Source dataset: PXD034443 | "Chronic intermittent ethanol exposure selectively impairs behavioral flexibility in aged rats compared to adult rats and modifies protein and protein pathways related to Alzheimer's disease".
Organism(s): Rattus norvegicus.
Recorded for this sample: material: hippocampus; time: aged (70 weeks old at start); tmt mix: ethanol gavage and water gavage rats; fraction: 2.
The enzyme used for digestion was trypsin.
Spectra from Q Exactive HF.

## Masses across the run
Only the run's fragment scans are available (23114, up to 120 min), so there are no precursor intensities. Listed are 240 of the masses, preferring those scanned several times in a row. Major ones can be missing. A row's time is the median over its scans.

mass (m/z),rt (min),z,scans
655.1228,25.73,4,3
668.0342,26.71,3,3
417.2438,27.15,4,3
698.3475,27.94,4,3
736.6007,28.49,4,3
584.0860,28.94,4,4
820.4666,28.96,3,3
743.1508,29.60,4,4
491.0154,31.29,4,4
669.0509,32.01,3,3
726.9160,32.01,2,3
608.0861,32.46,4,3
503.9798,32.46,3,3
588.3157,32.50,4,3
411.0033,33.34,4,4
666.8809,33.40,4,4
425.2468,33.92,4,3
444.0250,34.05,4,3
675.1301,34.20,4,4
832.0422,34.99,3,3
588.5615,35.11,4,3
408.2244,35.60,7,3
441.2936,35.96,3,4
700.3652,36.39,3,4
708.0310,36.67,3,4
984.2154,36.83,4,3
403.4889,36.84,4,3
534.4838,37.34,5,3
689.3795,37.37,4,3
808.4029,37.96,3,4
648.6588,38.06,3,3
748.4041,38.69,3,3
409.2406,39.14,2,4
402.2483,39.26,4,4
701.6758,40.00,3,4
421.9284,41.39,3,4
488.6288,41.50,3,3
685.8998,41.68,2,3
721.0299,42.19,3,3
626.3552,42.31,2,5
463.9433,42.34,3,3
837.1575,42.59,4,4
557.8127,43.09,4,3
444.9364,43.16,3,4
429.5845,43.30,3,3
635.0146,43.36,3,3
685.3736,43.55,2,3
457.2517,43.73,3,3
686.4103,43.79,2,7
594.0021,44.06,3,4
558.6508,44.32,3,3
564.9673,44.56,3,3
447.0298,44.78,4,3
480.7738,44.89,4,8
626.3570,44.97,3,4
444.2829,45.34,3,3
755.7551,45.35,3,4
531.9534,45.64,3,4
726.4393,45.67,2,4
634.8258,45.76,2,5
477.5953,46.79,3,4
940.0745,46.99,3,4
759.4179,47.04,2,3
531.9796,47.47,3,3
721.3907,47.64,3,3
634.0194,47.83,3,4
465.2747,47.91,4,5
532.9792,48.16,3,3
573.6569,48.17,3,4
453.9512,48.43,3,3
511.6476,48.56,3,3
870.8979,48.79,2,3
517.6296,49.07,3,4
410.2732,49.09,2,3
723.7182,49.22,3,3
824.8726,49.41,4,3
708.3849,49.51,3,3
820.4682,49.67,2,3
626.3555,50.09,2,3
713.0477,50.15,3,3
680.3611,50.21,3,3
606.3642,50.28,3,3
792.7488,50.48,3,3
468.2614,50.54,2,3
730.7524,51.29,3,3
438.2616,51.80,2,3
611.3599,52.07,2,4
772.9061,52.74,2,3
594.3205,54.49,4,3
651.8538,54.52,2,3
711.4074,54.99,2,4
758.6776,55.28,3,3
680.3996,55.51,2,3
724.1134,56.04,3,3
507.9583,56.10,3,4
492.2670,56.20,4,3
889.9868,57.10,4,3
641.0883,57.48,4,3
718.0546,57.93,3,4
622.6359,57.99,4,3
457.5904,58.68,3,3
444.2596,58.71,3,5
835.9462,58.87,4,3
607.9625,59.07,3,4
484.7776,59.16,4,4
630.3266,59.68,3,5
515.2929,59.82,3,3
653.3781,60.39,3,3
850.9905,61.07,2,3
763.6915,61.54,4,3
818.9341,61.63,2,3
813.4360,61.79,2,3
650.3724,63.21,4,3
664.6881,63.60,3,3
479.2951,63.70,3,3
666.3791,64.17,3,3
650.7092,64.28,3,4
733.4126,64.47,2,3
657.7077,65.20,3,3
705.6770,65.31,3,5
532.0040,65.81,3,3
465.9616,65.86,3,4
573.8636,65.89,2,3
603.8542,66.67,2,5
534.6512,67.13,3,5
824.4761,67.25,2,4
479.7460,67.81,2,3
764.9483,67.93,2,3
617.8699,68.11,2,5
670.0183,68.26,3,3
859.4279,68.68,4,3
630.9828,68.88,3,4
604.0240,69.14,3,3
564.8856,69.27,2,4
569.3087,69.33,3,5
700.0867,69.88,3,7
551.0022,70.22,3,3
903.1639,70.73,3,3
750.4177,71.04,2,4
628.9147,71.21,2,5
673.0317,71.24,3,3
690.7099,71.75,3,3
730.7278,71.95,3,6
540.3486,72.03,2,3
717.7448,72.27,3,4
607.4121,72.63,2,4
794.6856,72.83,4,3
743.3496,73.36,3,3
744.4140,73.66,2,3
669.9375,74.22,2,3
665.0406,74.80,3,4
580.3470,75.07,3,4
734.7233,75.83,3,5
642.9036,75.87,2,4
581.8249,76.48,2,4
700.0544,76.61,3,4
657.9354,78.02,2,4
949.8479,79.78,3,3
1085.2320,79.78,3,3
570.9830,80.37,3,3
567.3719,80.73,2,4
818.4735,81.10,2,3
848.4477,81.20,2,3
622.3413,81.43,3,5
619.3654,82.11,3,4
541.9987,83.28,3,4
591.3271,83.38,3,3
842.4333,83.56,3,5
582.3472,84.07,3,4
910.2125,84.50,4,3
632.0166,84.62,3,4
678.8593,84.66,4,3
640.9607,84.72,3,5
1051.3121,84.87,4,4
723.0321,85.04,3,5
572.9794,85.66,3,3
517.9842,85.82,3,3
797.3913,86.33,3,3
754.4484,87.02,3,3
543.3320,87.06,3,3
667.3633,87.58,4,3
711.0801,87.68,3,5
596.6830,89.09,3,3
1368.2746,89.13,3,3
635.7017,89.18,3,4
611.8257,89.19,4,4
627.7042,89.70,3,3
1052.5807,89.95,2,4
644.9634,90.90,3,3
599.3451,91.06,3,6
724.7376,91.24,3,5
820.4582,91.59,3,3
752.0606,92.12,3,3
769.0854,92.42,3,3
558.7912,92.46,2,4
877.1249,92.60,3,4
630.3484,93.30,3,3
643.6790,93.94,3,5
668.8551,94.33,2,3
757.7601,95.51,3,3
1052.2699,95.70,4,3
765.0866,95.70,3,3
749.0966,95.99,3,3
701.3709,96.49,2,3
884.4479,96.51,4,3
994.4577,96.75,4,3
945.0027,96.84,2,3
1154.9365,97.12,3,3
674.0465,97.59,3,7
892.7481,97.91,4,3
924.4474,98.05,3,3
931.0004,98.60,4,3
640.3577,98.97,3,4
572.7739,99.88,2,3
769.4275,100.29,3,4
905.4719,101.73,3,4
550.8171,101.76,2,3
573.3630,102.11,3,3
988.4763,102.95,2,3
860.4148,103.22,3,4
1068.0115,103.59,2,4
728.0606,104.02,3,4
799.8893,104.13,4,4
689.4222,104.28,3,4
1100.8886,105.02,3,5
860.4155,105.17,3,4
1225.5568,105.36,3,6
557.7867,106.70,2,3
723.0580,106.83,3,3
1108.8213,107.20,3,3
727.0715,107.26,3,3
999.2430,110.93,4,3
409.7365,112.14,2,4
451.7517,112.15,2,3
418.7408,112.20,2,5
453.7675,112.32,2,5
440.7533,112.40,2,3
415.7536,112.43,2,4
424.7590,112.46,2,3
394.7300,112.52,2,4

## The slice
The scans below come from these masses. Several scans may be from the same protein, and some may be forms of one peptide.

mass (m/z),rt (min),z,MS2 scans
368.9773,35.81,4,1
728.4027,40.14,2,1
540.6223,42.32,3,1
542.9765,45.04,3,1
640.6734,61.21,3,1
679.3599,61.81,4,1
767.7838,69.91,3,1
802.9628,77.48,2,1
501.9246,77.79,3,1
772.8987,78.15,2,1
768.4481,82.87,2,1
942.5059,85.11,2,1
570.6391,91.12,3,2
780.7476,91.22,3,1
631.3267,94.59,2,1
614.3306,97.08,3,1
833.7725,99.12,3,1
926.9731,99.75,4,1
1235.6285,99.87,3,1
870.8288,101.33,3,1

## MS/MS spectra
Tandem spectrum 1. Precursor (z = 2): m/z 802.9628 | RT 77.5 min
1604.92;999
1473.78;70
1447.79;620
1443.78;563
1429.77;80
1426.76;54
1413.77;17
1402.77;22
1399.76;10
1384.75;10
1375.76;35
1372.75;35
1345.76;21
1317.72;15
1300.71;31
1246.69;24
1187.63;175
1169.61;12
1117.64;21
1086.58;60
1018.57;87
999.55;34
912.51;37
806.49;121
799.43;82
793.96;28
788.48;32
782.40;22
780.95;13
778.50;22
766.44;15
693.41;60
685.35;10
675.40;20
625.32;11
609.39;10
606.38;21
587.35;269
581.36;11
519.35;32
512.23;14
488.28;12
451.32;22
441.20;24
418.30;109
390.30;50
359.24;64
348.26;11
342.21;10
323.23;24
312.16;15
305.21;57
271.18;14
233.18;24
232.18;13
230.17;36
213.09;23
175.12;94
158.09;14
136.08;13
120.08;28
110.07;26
Labelled peaks:
ion	m/z
p	1604.92
y5	587.35
y11	1187.63
b5	806.49
b1	418.30
y1	175.12
b7	1018.57
y7	799.43
y3	359.24
b4	693.41
y10	1086.58
tag ion	305.21
a1	390.30
y8	912.51
y9	999.55
b5-H2O	788.48
b2	519.35
p-H2O(2+)	793.96
b9	1246.69
internal-PDVE	441.20
a5	778.50
y7-NH3	782.40
b8	1117.64
b3	606.38
b4-H2O	675.40
b10	1317.72
internal-PDV	312.16
internal-PDVEA	512.23
y1-NH3	158.09
y2-NH3	271.18
y4	488.28
y11-H2O	1169.61
internal-PDVEAL	625.32
y3-NH3	342.21
y6-NH3	685.35
Hits:
  [TMTpro]-LTSSLPDVEALR, probability 99%
Protein: Probable E3 ubiquitin-protein ligase HERC4 (Herc4, Q5PQN1)

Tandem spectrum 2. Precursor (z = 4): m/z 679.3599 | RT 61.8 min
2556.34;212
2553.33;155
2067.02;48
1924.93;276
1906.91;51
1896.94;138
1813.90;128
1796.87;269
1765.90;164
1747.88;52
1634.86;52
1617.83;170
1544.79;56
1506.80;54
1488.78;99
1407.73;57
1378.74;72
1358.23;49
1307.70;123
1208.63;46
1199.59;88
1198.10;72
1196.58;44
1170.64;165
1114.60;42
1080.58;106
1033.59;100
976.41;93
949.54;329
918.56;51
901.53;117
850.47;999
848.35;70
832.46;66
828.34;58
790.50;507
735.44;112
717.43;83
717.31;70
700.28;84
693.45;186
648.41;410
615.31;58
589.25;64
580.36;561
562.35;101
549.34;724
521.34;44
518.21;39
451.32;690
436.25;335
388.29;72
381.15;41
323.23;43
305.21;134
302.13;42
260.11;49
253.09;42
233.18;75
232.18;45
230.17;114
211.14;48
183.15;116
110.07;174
Labelled peaks:
ion	m/z
b5	850.47
b2	549.34
y1	451.32
y2	580.36
y4	790.50
b3	648.41
b1	436.25
b6	949.54
b14	1924.93
b13	1796.87
y3	693.45
immonium H	110.07
y11-NH3	1617.83
y7	1170.64
y12	1765.90
a14	1896.94
tag ion	305.21
y8	1307.70
y5-NH3	901.53
internal-PL-CO	183.15
b4	735.44
b7	1080.58
y2-H2O	562.35
y6	1033.59
y10-H2O	1488.78
b4-H2O	717.43
y9	1378.74
b5-H2O	832.46
b10	1407.73
b11	1544.79
y10	1506.80
y12-H2O	1747.88
y11	1634.86
b14-H2O	1906.91
y5	918.56
internal-MQ	260.11
internal-PL	211.14
y15	2067.02
b8	1208.63
a2	521.34
internal-VSD	302.13
internal-HD	253.09
internal-HDQ	381.15
internal-HHDQ	518.21
Hits:
  [TMTpro]-MIVSDVMQQAHHDQPLEK[TMTpro], probability 99%
Protein: A-kinase anchor protein 10, mitochondrial (Akap10, A0A8I6ABZ8)

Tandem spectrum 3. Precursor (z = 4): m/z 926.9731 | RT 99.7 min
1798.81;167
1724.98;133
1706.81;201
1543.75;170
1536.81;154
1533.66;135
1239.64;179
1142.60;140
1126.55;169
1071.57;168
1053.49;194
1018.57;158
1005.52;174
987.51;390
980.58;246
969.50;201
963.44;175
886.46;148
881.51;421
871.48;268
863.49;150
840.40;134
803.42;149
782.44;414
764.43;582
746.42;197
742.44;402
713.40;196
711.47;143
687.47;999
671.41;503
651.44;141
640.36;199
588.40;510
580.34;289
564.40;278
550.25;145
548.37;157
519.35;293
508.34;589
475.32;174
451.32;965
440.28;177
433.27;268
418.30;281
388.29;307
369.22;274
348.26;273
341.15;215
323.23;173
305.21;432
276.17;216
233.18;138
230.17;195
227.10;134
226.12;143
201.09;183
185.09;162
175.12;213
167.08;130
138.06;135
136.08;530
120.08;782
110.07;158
Labelled peaks:
ion	m/z
y1	451.32
immonium F	120.08
immonium Y	136.08
tag ion	305.21
b6-H2O	987.51
y2	564.40
b3	640.36
b6	1005.52
b4	803.42
b5-H2O	886.46
y3	651.44
Hits:
  [TMTpro]-FTSYTTILPEDGGPYTNSILFDSDDSIK[TMTpro], probability 90%
Protein: Transmembrane protein 132B (Tmem132b, A0A0G2K3D9)

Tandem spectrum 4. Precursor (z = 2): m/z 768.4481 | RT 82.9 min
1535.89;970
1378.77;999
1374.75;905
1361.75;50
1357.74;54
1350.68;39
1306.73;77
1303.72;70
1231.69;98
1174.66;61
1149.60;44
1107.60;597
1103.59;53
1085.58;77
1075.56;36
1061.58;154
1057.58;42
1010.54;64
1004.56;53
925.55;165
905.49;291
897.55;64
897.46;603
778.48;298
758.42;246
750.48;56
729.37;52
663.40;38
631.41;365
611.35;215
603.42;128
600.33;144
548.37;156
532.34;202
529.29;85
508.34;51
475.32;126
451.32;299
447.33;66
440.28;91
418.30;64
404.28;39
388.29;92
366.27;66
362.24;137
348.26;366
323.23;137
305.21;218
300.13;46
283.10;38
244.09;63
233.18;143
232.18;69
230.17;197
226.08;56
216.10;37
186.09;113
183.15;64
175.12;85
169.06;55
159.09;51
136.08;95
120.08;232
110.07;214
Labelled peaks:
ion	m/z
p	1535.89
b4	631.41
y1	451.32
b5	778.48
y4	905.49
y3	758.42
immonium F	120.08
tag ion	305.21
y2	611.35
b3	532.34
b6	925.55
y6	1061.58
b1	362.24
a4	603.42
b2	475.32
b7	1085.58
a2	447.33
a6	897.55
y7	1174.66
a5	750.48
y5	1004.56
a7	1057.58
Hits:
  [TMTpro]-GLGVFFC[Carbamidomethyl]K[TMTpro], probability 99%
Protein: Vacuolar protein sorting 13 homolog D (Vps13d, A0A8I6GHP9)

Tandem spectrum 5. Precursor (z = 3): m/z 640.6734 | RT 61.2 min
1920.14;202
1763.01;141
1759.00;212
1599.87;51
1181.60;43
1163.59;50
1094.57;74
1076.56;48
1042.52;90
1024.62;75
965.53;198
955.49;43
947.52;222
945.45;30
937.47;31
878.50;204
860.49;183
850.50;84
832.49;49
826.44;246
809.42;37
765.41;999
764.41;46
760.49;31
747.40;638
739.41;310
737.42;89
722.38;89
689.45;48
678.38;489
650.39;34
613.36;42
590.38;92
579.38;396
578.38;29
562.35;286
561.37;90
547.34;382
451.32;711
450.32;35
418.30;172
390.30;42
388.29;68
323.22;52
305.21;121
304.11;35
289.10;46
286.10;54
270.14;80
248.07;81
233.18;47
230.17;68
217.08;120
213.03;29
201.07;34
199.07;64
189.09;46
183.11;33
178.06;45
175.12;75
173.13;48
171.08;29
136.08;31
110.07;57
Labelled peaks:
ion	m/z
b4	765.41
y1	451.32
b4-H2O	747.40
b3	678.38
y2	579.38
b2	547.34
y3	739.41
y2-NH3	562.35
y4	826.44
b6-H2O	947.52
b5	878.50
b6	965.53
b5-H2O	860.49
b1	418.30
tag ion	305.21
internal-SE	217.08
y2-H2O	561.37
y6	1042.52
a4	737.42
y3-NH3	722.38
a5	850.50
internal-SC[Carbamidomethyl]	248.07
b7	1094.57
internal-SE-H2O	199.07
internal-SES-H2O	286.10
b8-H2O	1163.59
b7-H2O	1076.56
internal-C[Carbamidomethyl]Q	289.10
internal-SE-CO	189.09
b8	1181.60
y5	955.49
a1	390.30
y4-NH3	809.42
internal-SES	304.11
a3	650.39
y5-H2O	937.47
Hits:
  [TMTpro]-LEMSISESC[Carbamidomethyl]QK[TMTpro], probability 99%
Protein: Transmembrane protein 132B (Tmem132b, A0A0G2K3D9)

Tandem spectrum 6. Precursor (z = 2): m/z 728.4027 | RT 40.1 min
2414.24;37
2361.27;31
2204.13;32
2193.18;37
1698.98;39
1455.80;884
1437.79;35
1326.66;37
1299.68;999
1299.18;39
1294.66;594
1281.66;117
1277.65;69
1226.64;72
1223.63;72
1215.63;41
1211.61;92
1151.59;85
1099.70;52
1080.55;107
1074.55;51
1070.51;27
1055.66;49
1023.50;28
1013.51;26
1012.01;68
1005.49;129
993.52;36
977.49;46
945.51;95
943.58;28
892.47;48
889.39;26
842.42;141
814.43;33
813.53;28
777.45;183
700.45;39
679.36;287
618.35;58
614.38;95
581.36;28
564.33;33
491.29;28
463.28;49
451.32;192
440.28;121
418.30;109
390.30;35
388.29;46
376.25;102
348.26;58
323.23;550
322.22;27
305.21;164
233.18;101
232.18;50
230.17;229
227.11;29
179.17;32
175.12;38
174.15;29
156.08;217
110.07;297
Labelled peaks:
ion	m/z
p	1455.80
b4	679.36
y1	451.32
y3	777.45
tag ion	305.21
b5	842.42
b6	1005.49
y6	1080.55
b1	376.25
y2	614.38
a1	348.26
b2	463.28
y4	892.47
a6	977.49
y5	993.52
b3	564.33
a5	814.43
Hits:
  [TMTpro]-ASTDYYK[TMTpro], probability 99%
Protein: Pyruvate dehydrogenase E1 component subunit alpha, somatic form, mitochondrial (Pdha1, P26284)

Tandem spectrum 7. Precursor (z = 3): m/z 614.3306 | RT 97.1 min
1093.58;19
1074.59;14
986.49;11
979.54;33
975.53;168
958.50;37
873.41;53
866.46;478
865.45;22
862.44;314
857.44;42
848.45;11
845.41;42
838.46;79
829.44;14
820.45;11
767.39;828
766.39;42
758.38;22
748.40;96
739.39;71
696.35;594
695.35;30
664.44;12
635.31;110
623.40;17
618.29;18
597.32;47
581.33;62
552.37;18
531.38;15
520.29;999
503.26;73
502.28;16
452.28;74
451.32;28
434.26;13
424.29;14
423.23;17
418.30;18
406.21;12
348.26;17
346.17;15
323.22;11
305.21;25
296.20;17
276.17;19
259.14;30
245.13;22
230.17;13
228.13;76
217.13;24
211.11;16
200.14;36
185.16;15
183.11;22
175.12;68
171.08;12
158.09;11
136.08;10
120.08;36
Labelled peaks:
ion	m/z
y4	520.29
b4	767.39
b3	696.35
b5	866.46
y7	862.44
y8	975.53
y5	635.31
y6	748.40
a5	838.46
internal-IN	228.13
b1	452.28
y4-NH3	503.26
a4	739.39
y1	175.12
b2	581.33
y7-NH3	845.41
y8-NH3	958.50
internal-IN-CO	200.14
immonium F	120.08
b6	979.54
y12(2+)	695.35
y2-NH3	259.14
tag ion	305.21
internal-PF-CO	217.13
internal-PF	245.13
b7	1093.58
y2	276.17
y5-NH3	618.29
y3	423.23
y4-H2O	502.28
internal-PFT	346.17
a1	424.29
y9	1074.59
y3-NH3	406.21
b5-H2O	848.45
y1-NH3	158.09
Hits:
  [TMTpro]-FEDAVINLDPFTR, probability 99%
Protein: Vacuolar protein sorting 13 homolog D (Vps13d, A0A8I6GHP9)

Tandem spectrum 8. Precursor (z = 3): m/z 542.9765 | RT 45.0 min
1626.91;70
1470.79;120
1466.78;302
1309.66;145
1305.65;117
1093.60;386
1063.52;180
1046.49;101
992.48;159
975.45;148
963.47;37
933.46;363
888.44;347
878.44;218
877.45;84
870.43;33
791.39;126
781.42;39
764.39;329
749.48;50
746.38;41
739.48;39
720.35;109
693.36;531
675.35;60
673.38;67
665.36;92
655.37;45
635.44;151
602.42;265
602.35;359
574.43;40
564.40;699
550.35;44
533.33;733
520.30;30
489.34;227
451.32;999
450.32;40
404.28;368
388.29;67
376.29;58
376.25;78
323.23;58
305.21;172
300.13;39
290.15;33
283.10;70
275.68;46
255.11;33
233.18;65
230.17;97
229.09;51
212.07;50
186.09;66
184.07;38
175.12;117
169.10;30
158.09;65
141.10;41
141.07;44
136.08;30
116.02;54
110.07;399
Labelled peaks:
ion	m/z
y1	451.32
b2	533.33
y2	564.40
b3	693.36
b1	404.28
b4	764.39
b5	878.44
b7	1063.52
tag ion	305.21
b6	992.48
y3	635.44
b6-NH3	975.45
b7-NH3	1046.49
a3	665.36
p	1626.91
internal-AN	186.09
internal-AN-CO	158.09
b3-H2O	675.35
a1	376.29
internal-NN	229.09
y4	749.48
b4-H2O	746.38
internal-ANN	300.13
Hits:
  [TMTpro]-VEC[Carbamidomethyl]ANNALK[TMTpro], probability 99%
Protein: Sorting nexin 7 (Snx7, F7EXP7)

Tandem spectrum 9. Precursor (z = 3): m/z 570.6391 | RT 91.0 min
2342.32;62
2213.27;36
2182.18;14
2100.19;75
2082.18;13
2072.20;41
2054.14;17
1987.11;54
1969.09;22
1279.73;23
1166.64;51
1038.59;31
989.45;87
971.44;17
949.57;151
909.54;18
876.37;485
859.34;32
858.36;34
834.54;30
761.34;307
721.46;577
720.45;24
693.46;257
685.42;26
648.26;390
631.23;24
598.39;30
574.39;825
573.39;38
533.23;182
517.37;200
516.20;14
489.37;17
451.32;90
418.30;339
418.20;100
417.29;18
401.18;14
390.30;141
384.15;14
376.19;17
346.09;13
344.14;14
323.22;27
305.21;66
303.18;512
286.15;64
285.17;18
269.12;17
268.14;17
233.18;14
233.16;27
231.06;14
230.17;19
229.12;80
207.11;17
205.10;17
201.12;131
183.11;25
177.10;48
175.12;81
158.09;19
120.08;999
Labelled peaks:
ion	m/z
immonium F	120.08
b3	574.39
b4	721.46
y2	303.18
y7	876.37
y5	648.26
b1	418.30
y6	761.34
a4	693.46
b2	517.37
y4	533.23
b6	949.57
a1	390.30
internal-LD-CO	201.12
y3	418.20
y8	989.45
y1	175.12
internal-LD	229.12
tag ion	305.21
y2-NH3	286.15
internal-GF-CO	177.10
y7-H2O	858.36
y7-NH3	859.34
b5	834.54
y5-NH3	631.23
y1-NH3	158.09
y2-H2O	285.17
internal-GF	205.10
y8-H2O	971.44
a2	489.37
internal-FLD	376.19
y3-NH3	401.18
y4-NH3	516.20
internal-DLD	344.14
internal-DD	231.06
internal-DDD	346.09
Hits:
  [TMTpro]-IVGFLDLDDDQR, probability 99%
Protein: Rho GTPase activating protein 1 (Arhgap1, A0A0G2JYR5)

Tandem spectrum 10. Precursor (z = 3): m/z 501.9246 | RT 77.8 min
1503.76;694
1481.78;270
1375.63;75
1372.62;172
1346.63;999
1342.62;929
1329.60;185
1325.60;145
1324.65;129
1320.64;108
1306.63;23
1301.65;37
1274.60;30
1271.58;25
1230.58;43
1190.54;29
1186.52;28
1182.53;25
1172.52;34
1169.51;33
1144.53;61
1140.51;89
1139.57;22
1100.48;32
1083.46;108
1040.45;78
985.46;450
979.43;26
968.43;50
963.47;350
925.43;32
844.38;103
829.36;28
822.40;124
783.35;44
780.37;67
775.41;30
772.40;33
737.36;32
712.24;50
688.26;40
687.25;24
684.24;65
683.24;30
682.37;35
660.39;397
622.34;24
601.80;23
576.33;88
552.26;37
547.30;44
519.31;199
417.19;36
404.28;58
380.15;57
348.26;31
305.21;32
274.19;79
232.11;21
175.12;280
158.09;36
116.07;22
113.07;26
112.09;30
Labelled peaks:
ion	m/z
p	1503.76
y8	985.46
y5	660.39
y1	175.12
b2	519.31
y9-NH3	1083.46
b5	844.38
b3	576.33
y2	274.19
y6-NH3	780.37
b1	404.28
y8-NH3	968.43
y4	547.30
b8	1230.58
y3-NH3	417.19
y1-NH3	158.09
y9	1100.48
tag ion	305.21
immonium R-NH3	112.09
Hits:
  [TMTpro]-VDGMDILC[Carbamidomethyl]VR, carrying a sodium ion in place of a proton (+21.982 Da) at an undetermined site, probability 90%
Protein: Pyruvate dehydrogenase E1 component subunit alpha, somatic form, mitochondrial (Pdha1, P26284)

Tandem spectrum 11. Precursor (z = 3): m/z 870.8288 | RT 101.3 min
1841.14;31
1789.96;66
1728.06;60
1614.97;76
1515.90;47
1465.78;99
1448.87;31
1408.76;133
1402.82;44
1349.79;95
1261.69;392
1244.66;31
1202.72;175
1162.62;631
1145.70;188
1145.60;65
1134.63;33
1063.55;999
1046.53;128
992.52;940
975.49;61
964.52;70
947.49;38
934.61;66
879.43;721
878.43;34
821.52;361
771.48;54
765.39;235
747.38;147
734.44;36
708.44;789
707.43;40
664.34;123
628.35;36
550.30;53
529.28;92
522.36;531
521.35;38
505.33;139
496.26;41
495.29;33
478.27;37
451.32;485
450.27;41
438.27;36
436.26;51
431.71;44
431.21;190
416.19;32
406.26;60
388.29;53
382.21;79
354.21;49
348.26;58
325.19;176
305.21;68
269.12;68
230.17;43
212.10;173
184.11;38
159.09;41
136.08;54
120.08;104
Labelled peaks:
ion	m/z
b7	1063.55
b6	992.52
y3	708.44
b5	879.43
b8	1162.62
y2	522.36
y1	451.32
b9	1261.69
y4	821.52
b4	765.39
y7	1145.70
internal-PNL	325.19
y8	1202.72
internal-PN	212.10
b4-H2O	747.38
y2-NH3	505.33
b10	1408.76
b7-NH3	1046.53
b3	664.34
immonium F	120.08
b11	1465.78
y9	1349.79
internal-GPNL	382.21
a6	964.52
internal-GPN	269.12
tag ion	305.21
y5	934.61
b14	1789.96
b8-NH3	1145.60
b6-NH3	975.49
b2	550.30
b1	436.26
immonium W	159.09
internal-PN-CO	184.11
internal-PNLL	438.27
a8	1134.63
internal-FGPN	416.19
b9-NH3	1244.66
y10	1448.87
Hits:
  [TMTpro]-MNNTNLAVVFGPNLLWAK[TMTpro], probability 99%
Protein: Rho GTPase activating protein 1 (Arhgap1, A0A0G2JYR5)

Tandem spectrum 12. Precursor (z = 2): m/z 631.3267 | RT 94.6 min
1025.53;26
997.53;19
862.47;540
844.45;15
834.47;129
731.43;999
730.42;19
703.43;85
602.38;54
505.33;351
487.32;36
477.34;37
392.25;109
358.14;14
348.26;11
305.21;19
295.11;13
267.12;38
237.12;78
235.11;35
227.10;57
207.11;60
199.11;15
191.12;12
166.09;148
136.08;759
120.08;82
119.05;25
Labelled peaks:
ion	m/z
b4	731.43
immonium Y	136.08
b5	862.47
b2	505.33
y1	166.09
a5	834.47
b1	392.25
a4	703.43
immonium F	120.08
y2	237.12
internal-YA-CO	207.11
internal-PE	227.10
b3	602.38
internal-MY-CO	267.12
a2	477.34
b2-H2O	487.32
internal-YA	235.11
b6	1025.53
a6	997.53
tag ion	305.21
b5-H2O	844.45
internal-PE-CO	199.11
internal-PEM	358.14
internal-MY	295.11
Hits:
  [TMTpro]-SLPEMYAF, probability 99%
Protein: Neuronal pentraxin-1 (Nptx1, P47971)

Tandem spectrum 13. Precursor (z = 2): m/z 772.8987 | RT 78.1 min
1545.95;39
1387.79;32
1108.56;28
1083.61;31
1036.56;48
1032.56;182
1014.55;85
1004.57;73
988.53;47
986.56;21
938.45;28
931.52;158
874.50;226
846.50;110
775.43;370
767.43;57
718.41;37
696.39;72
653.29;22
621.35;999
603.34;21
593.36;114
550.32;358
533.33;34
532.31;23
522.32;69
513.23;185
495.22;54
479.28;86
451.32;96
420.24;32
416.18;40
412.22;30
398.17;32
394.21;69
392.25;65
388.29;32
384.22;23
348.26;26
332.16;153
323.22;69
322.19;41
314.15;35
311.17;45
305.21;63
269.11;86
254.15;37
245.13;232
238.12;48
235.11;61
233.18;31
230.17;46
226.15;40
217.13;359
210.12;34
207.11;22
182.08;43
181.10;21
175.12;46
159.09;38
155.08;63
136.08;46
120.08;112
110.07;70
Labelled peaks:
ion	m/z
b4	621.35
b6	775.43
internal-PF-CO	217.13
b3	550.32
internal-PF	245.13
b7	874.50
y4	513.23
b9	1032.56
b8	931.52
internal-PFS	332.16
a4	593.36
immonium F	120.08
a7	846.50
b2	479.28
y2	269.11
b9-H2O	1014.55
a9	1004.57
a3	522.32
b1	392.25
tag ion	305.21
internal-PG	155.08
internal-FS	235.11
y4-H2O	495.22
immonium Y	136.08
internal-PGVG	311.17
y1	182.08
y3	416.18
internal-PGV	254.15
b5	718.41
internal-PFS-H2O	314.15
y3-H2O	398.17
internal-PGVGT	412.22
b3-H2O	532.31
y6-H2O	653.29
internal-FS-CO	207.11
b4-H2O	603.34
Hits:
  [TMTpro]-SSAAPGVGTPFSY, probability 99%
Protein: Neuronal pentraxin-1 (Nptx1, P47971)

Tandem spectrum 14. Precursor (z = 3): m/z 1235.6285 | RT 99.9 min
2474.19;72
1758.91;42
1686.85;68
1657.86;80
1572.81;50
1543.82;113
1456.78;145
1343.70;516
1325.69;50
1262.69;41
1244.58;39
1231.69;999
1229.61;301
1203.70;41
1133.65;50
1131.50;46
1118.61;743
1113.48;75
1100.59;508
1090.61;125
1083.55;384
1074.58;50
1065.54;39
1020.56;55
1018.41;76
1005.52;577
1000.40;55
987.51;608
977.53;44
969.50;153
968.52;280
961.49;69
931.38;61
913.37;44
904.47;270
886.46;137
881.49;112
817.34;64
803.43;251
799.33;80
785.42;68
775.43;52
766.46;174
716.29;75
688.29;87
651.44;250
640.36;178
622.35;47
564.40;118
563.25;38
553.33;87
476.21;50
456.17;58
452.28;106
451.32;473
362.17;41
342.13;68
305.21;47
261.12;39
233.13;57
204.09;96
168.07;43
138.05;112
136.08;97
The same neutral mass as scan 3, at another charge and at about the same time. Recurring here: that scan's b3, b4, b6, y1, y2 and y3.
Labelled peaks:
ion	m/z
b8	1231.69
b7	1118.61
b6-H2O	987.51
b6	1005.52
y9	1343.70
b7-H2O	1100.59
y1	451.32
y7	1083.55
y6	968.52
b5	904.47
b4	803.43
y3	651.44
b3	640.36
y4	766.46
y10	1456.78
b5-H2O	886.46
a7	1090.61
y2	564.40
y11	1543.82
y5	881.49
b1	452.28
immonium Y	136.08
b2	553.33
y12	1657.86
y20	2474.19
y14(2+)	961.49
b13	1686.85
internal-PED	342.13
b4-H2O	785.42
internal-PEDGG	456.17
internal-PY-CO	233.13
a4	775.43
b11	1572.81
internal-PYTN	476.21
y9-H2O	1325.69
b3-H2O	622.35
tag ion	305.21
a6	977.53
y13	1758.91
a8	1203.70
internal-PYT	362.17
internal-PY	261.12
y7-H2O	1065.54
internal-PYTNS	563.25
Hits:
  [TMTpro]-FTSYTTILPEDGGPYTNSILFDSDDSIK[TMTpro], probability 99%
Protein: Transmembrane protein 132B (Tmem132b, A0A0G2K3D9)

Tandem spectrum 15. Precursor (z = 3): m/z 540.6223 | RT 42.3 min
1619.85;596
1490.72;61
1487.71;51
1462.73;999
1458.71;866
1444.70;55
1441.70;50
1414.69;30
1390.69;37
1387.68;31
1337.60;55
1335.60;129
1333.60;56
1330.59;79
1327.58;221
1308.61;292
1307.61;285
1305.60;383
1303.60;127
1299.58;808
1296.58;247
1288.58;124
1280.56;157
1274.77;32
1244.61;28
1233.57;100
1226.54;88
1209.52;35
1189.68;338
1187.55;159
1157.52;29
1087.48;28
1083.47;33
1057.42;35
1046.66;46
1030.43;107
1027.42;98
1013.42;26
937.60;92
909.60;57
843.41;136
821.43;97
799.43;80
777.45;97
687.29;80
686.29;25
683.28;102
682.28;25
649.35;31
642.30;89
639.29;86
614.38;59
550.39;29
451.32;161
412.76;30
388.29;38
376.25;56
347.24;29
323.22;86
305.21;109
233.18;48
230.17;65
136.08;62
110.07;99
Labelled peaks:
ion	m/z
p	1619.85
y1	451.32
b6	843.41
tag ion	305.21
y3	777.45
immonium Y	136.08
y2	614.38
b1	376.25
y8	1244.61
Hits:
  [TMTpro]-AAASTDYYK[TMTpro] with a sodium ion in place of a proton (+21.982 Da) (unlocalised), probability 40%
Protein: Pyruvate dehydrogenase E1 component subunit alpha, somatic form, mitochondrial (Pdha1, P26284), if the peptide is right

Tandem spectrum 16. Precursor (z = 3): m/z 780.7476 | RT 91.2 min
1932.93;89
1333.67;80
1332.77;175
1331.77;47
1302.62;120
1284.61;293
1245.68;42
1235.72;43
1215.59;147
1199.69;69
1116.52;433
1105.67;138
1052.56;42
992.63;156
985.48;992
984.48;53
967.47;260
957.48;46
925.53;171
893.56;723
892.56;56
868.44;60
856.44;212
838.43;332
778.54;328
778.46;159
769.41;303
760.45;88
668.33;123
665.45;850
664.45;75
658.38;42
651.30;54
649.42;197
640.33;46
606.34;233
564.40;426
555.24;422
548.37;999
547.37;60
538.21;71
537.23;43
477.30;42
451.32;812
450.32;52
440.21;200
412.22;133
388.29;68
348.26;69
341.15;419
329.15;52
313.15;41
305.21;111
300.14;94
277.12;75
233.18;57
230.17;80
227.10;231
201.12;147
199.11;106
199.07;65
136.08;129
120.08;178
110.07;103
Labelled peaks:
ion	m/z
y2	548.37
b6	985.48
y1	451.32
b7	1116.52
b5-H2O	838.43
b4	769.41
b9-H2O	1284.61
b6-H2O	967.47
b3	606.34
b5	856.44
y3	649.42
immonium F	120.08
y5	925.53
y4	778.46
b8	1215.59
internal-SL	201.12
immonium Y	136.08
b9	1302.62
tag ion	305.21
internal-TP	199.11
y4-H2O	760.45
internal-FE	277.12
a6	957.48
b2	477.30
Hits:
  [TMTpro]-TAEYSEMVSLFETPK[TMTpro], probability 99%
Protein: Vacuolar protein sorting 13 homolog D (Vps13d, A0A8I6GHP9)

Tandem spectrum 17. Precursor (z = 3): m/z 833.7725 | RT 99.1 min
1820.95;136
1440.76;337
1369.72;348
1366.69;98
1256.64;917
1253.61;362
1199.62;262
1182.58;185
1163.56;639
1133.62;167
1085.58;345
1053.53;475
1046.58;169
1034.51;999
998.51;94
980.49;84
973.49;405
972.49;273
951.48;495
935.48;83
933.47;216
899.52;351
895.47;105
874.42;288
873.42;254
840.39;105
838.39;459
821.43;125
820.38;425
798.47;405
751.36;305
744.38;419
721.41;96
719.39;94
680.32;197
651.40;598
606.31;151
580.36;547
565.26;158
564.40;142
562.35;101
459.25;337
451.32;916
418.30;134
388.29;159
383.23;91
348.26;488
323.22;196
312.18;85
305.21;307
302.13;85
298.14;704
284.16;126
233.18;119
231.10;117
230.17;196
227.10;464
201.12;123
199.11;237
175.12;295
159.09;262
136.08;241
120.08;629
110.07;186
Labelled peaks:
ion	m/z
b7-H2O	1034.51
y1	451.32
b8-H2O	1163.56
immonium F	120.08
y3	651.40
y2	580.36
b6	951.48
b5	838.39
b5-H2O	820.38
y4	798.47
y5	899.52
tag ion	305.21
b4	751.36
b6-H2O	933.47
b3	680.32
y6	1046.58
y7	1133.62
internal-SL	201.12
internal-TE	231.10
y2-H2O	562.35
internal-TEA	302.13
Hits:
  [TMTpro]-MEDASLTEALSFTFAEK[TMTpro] with an M+1 precursor, probability 99%
Protein: Vacuolar protein sorting 13 homolog D (Vps13d, A0A8I6GHP9)

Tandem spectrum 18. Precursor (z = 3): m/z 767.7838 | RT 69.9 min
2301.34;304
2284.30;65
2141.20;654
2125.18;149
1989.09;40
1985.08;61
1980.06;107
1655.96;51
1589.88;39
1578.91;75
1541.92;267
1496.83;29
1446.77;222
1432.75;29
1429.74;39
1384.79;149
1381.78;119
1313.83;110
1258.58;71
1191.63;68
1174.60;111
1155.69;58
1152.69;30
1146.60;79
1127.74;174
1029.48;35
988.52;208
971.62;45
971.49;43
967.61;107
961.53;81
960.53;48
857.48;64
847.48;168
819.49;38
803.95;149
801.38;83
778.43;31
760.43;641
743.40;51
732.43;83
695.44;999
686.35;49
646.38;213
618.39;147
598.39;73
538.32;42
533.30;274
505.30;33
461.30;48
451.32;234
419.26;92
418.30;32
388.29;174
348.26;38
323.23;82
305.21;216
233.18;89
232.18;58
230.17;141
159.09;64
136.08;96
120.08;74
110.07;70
Labelled peaks:
ion	m/z
y3	695.44
b4	760.43
p	2301.34
b2	533.30
y7	1541.92
y1	451.32
tag ion	305.21
b3	646.38
b6	988.52
y4	1127.74
internal-PMWK[TMTpro]	847.48
b8(2+)	803.95
a3	618.39
b7	1174.60
y5	1313.83
b1	419.26
a4	732.43
a7	1146.60
immonium F	120.08
y2	598.39
b5	857.48
immonium W	159.09
b4-NH3	743.40
y8	1655.96
a6	960.53
b6-NH3	971.49
b8-NH3	1589.88
a2	505.30
Hits:
  [TMTpro]-NNLNPMWK[TMTpro]PFK[TMTpro], probability 99%
Protein: Copine 3 (Cpne3, D3ZLA3)

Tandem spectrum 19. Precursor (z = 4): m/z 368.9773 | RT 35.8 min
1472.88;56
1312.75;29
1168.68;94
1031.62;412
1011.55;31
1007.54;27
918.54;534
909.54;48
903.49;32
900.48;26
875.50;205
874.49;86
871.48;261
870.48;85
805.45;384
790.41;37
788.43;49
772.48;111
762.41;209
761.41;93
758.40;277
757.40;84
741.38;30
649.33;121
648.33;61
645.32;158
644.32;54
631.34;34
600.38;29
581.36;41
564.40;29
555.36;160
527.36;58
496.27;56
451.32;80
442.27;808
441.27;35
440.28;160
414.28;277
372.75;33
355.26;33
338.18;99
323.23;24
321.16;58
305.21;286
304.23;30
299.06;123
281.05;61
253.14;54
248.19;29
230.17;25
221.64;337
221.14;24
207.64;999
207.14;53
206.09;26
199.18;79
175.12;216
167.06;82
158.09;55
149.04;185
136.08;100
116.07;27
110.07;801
Labelled peaks:
ion	m/z
b1	442.27
immonium H	110.07
y7	918.54
y8	1031.62
b1(2+)	221.64
tag ion	305.21
a1	414.28
y1	175.12
b2	555.36
internal-LHS	338.18
a2	527.36
p	1472.88
y1-NH3	158.09
y4	581.36
Hits:
  [TMTpro]-HLHSIRHLR, probability 60%
Protein: Vomeronasal type-1 receptor (Vom1r73, A0A8I6A3J6), if the peptide is right

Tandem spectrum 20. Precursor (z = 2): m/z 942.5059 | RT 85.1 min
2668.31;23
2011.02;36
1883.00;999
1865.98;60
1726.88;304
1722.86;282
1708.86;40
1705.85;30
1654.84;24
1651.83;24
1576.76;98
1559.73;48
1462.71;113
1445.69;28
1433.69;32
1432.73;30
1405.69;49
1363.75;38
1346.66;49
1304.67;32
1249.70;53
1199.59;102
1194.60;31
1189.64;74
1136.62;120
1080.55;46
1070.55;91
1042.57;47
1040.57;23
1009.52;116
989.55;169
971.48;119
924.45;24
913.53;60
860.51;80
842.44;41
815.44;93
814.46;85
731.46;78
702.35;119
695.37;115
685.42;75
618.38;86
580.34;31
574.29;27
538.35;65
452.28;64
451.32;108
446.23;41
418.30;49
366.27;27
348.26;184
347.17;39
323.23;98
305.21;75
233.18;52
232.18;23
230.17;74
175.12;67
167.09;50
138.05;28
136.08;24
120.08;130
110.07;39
Labelled peaks:
ion	m/z
immonium F	120.08
b5	971.48
b3	695.37
y1	451.32
b7	1199.59
b6	1070.55
y4	814.46
tag ion	305.21
y3	685.42
y7	1189.64
y2	538.35
b1	452.28
y5	913.53
a9	1405.69
b8	1346.66
y6	1042.57
b4	842.44
y8	1304.67
b9	1433.69
b2	580.34
y9	1432.73
Hits:
  [TMTpro]-FQDFEVEFSK[TMTpro], probability 99%
Protein: Vacuolar protein sorting 13 homolog D (Vps13d, A0A8I6GHP9)

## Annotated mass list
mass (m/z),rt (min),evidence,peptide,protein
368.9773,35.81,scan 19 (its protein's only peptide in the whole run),[TMTpro]-HLHSIRHLR (uncertain),"Vom1r73, if the peptide is right (rests on one peptide)"
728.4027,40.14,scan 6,[TMTpro]-ASTDYYK[TMTpro],Pdha1
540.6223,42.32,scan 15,"[TMTpro]-AAASTDYYK[TMTpro] plus a sodium ion in place of a proton (+21.982 Da), site not determined (only a guess)","Pdha1, if the peptide is right"
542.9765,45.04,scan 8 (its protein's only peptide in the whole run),[TMTpro]-VEC[Carbamidomethyl]ANNALK[TMTpro],Snx7 (rests on one peptide)
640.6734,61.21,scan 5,[TMTpro]-LEMSISESC[Carbamidomethyl]QK[TMTpro],Tmem132b
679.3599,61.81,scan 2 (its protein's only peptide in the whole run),[TMTpro]-MIVSDVMQQAHHDQPLEK[TMTpro],Akap10 (rests on one peptide)
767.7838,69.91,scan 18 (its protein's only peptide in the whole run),[TMTpro]-NNLNPMWK[TMTpro]PFK[TMTpro],Cpne3 (rests on one peptide)
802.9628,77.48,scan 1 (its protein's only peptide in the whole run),[TMTpro]-LTSSLPDVEALR,Herc4 (rests on one peptide)
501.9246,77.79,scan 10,[TMTpro]-VDGMDILC[Carbamidomethyl]VR with a sodium ion in place of a proton (+21.982 Da) (unlocalised),Pdha1
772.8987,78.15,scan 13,[TMTpro]-SSAAPGVGTPFSY,Nptx1
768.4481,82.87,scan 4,[TMTpro]-GLGVFFC[Carbamidomethyl]K[TMTpro],Vps13d
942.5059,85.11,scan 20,[TMTpro]-FQDFEVEFSK[TMTpro],Vps13d
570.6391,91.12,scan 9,[TMTpro]-IVGFLDLDDDQR,Arhgap1
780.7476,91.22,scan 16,[TMTpro]-TAEYSEMVSLFETPK[TMTpro],Vps13d
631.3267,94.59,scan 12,[TMTpro]-SLPEMYAF,Nptx1
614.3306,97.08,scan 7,[TMTpro]-FEDAVINLDPFTR,Vps13d
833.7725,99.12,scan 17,[TMTpro]-MEDASLTEALSFTFAEK[TMTpro] with an M+1 precursor,Vps13d
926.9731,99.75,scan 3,[TMTpro]-FTSYTTILPEDGGPYTNSILFDSDDSIK[TMTpro],Tmem132b
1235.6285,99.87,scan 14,[TMTpro]-FTSYTTILPEDGGPYTNSILFDSDDSIK[TMTpro],Tmem132b
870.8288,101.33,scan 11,[TMTpro]-MNNTNLAVVFGPNLLWAK[TMTpro],Arhgap1

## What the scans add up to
- Scans 3, 5 and 14: 2 peptides of Transmembrane protein 132B (Tmem132b, A0A0G2K3D9). These scans cover residues 764-774 and 1026-1053 of its 1078 residues.
- Scans 4, 7, 16, 17 and 20: 5 peptides of Vacuolar protein sorting 13 homolog D (Vps13d, A0A8I6GHP9). These scans cover residues 1263-1279, 1335-1349, 1649-1658, 3105-3112 and 4025-4037 of its 4390 residues.
- Scans 6 and 10: 2 peptides of Pyruvate dehydrogenase E1 component subunit alpha, somatic form, mitochondrial (Pdha1, P26284). These scans cover residues 238-244 and 254-263 of its 390 residues. Scan 15 may belong here too.
- Scans 9 and 11: 2 peptides of Rho GTPase activating protein 1 (Arhgap1, A0A0G2JYR5). These scans cover residues 434-445 and 483-500 of its 535 residues.
- Scans 12 and 13: 2 peptides of Neuronal pentraxin-1 (Nptx1, P47971). These scans cover residues 246-253 and 261-273 of its 432 residues.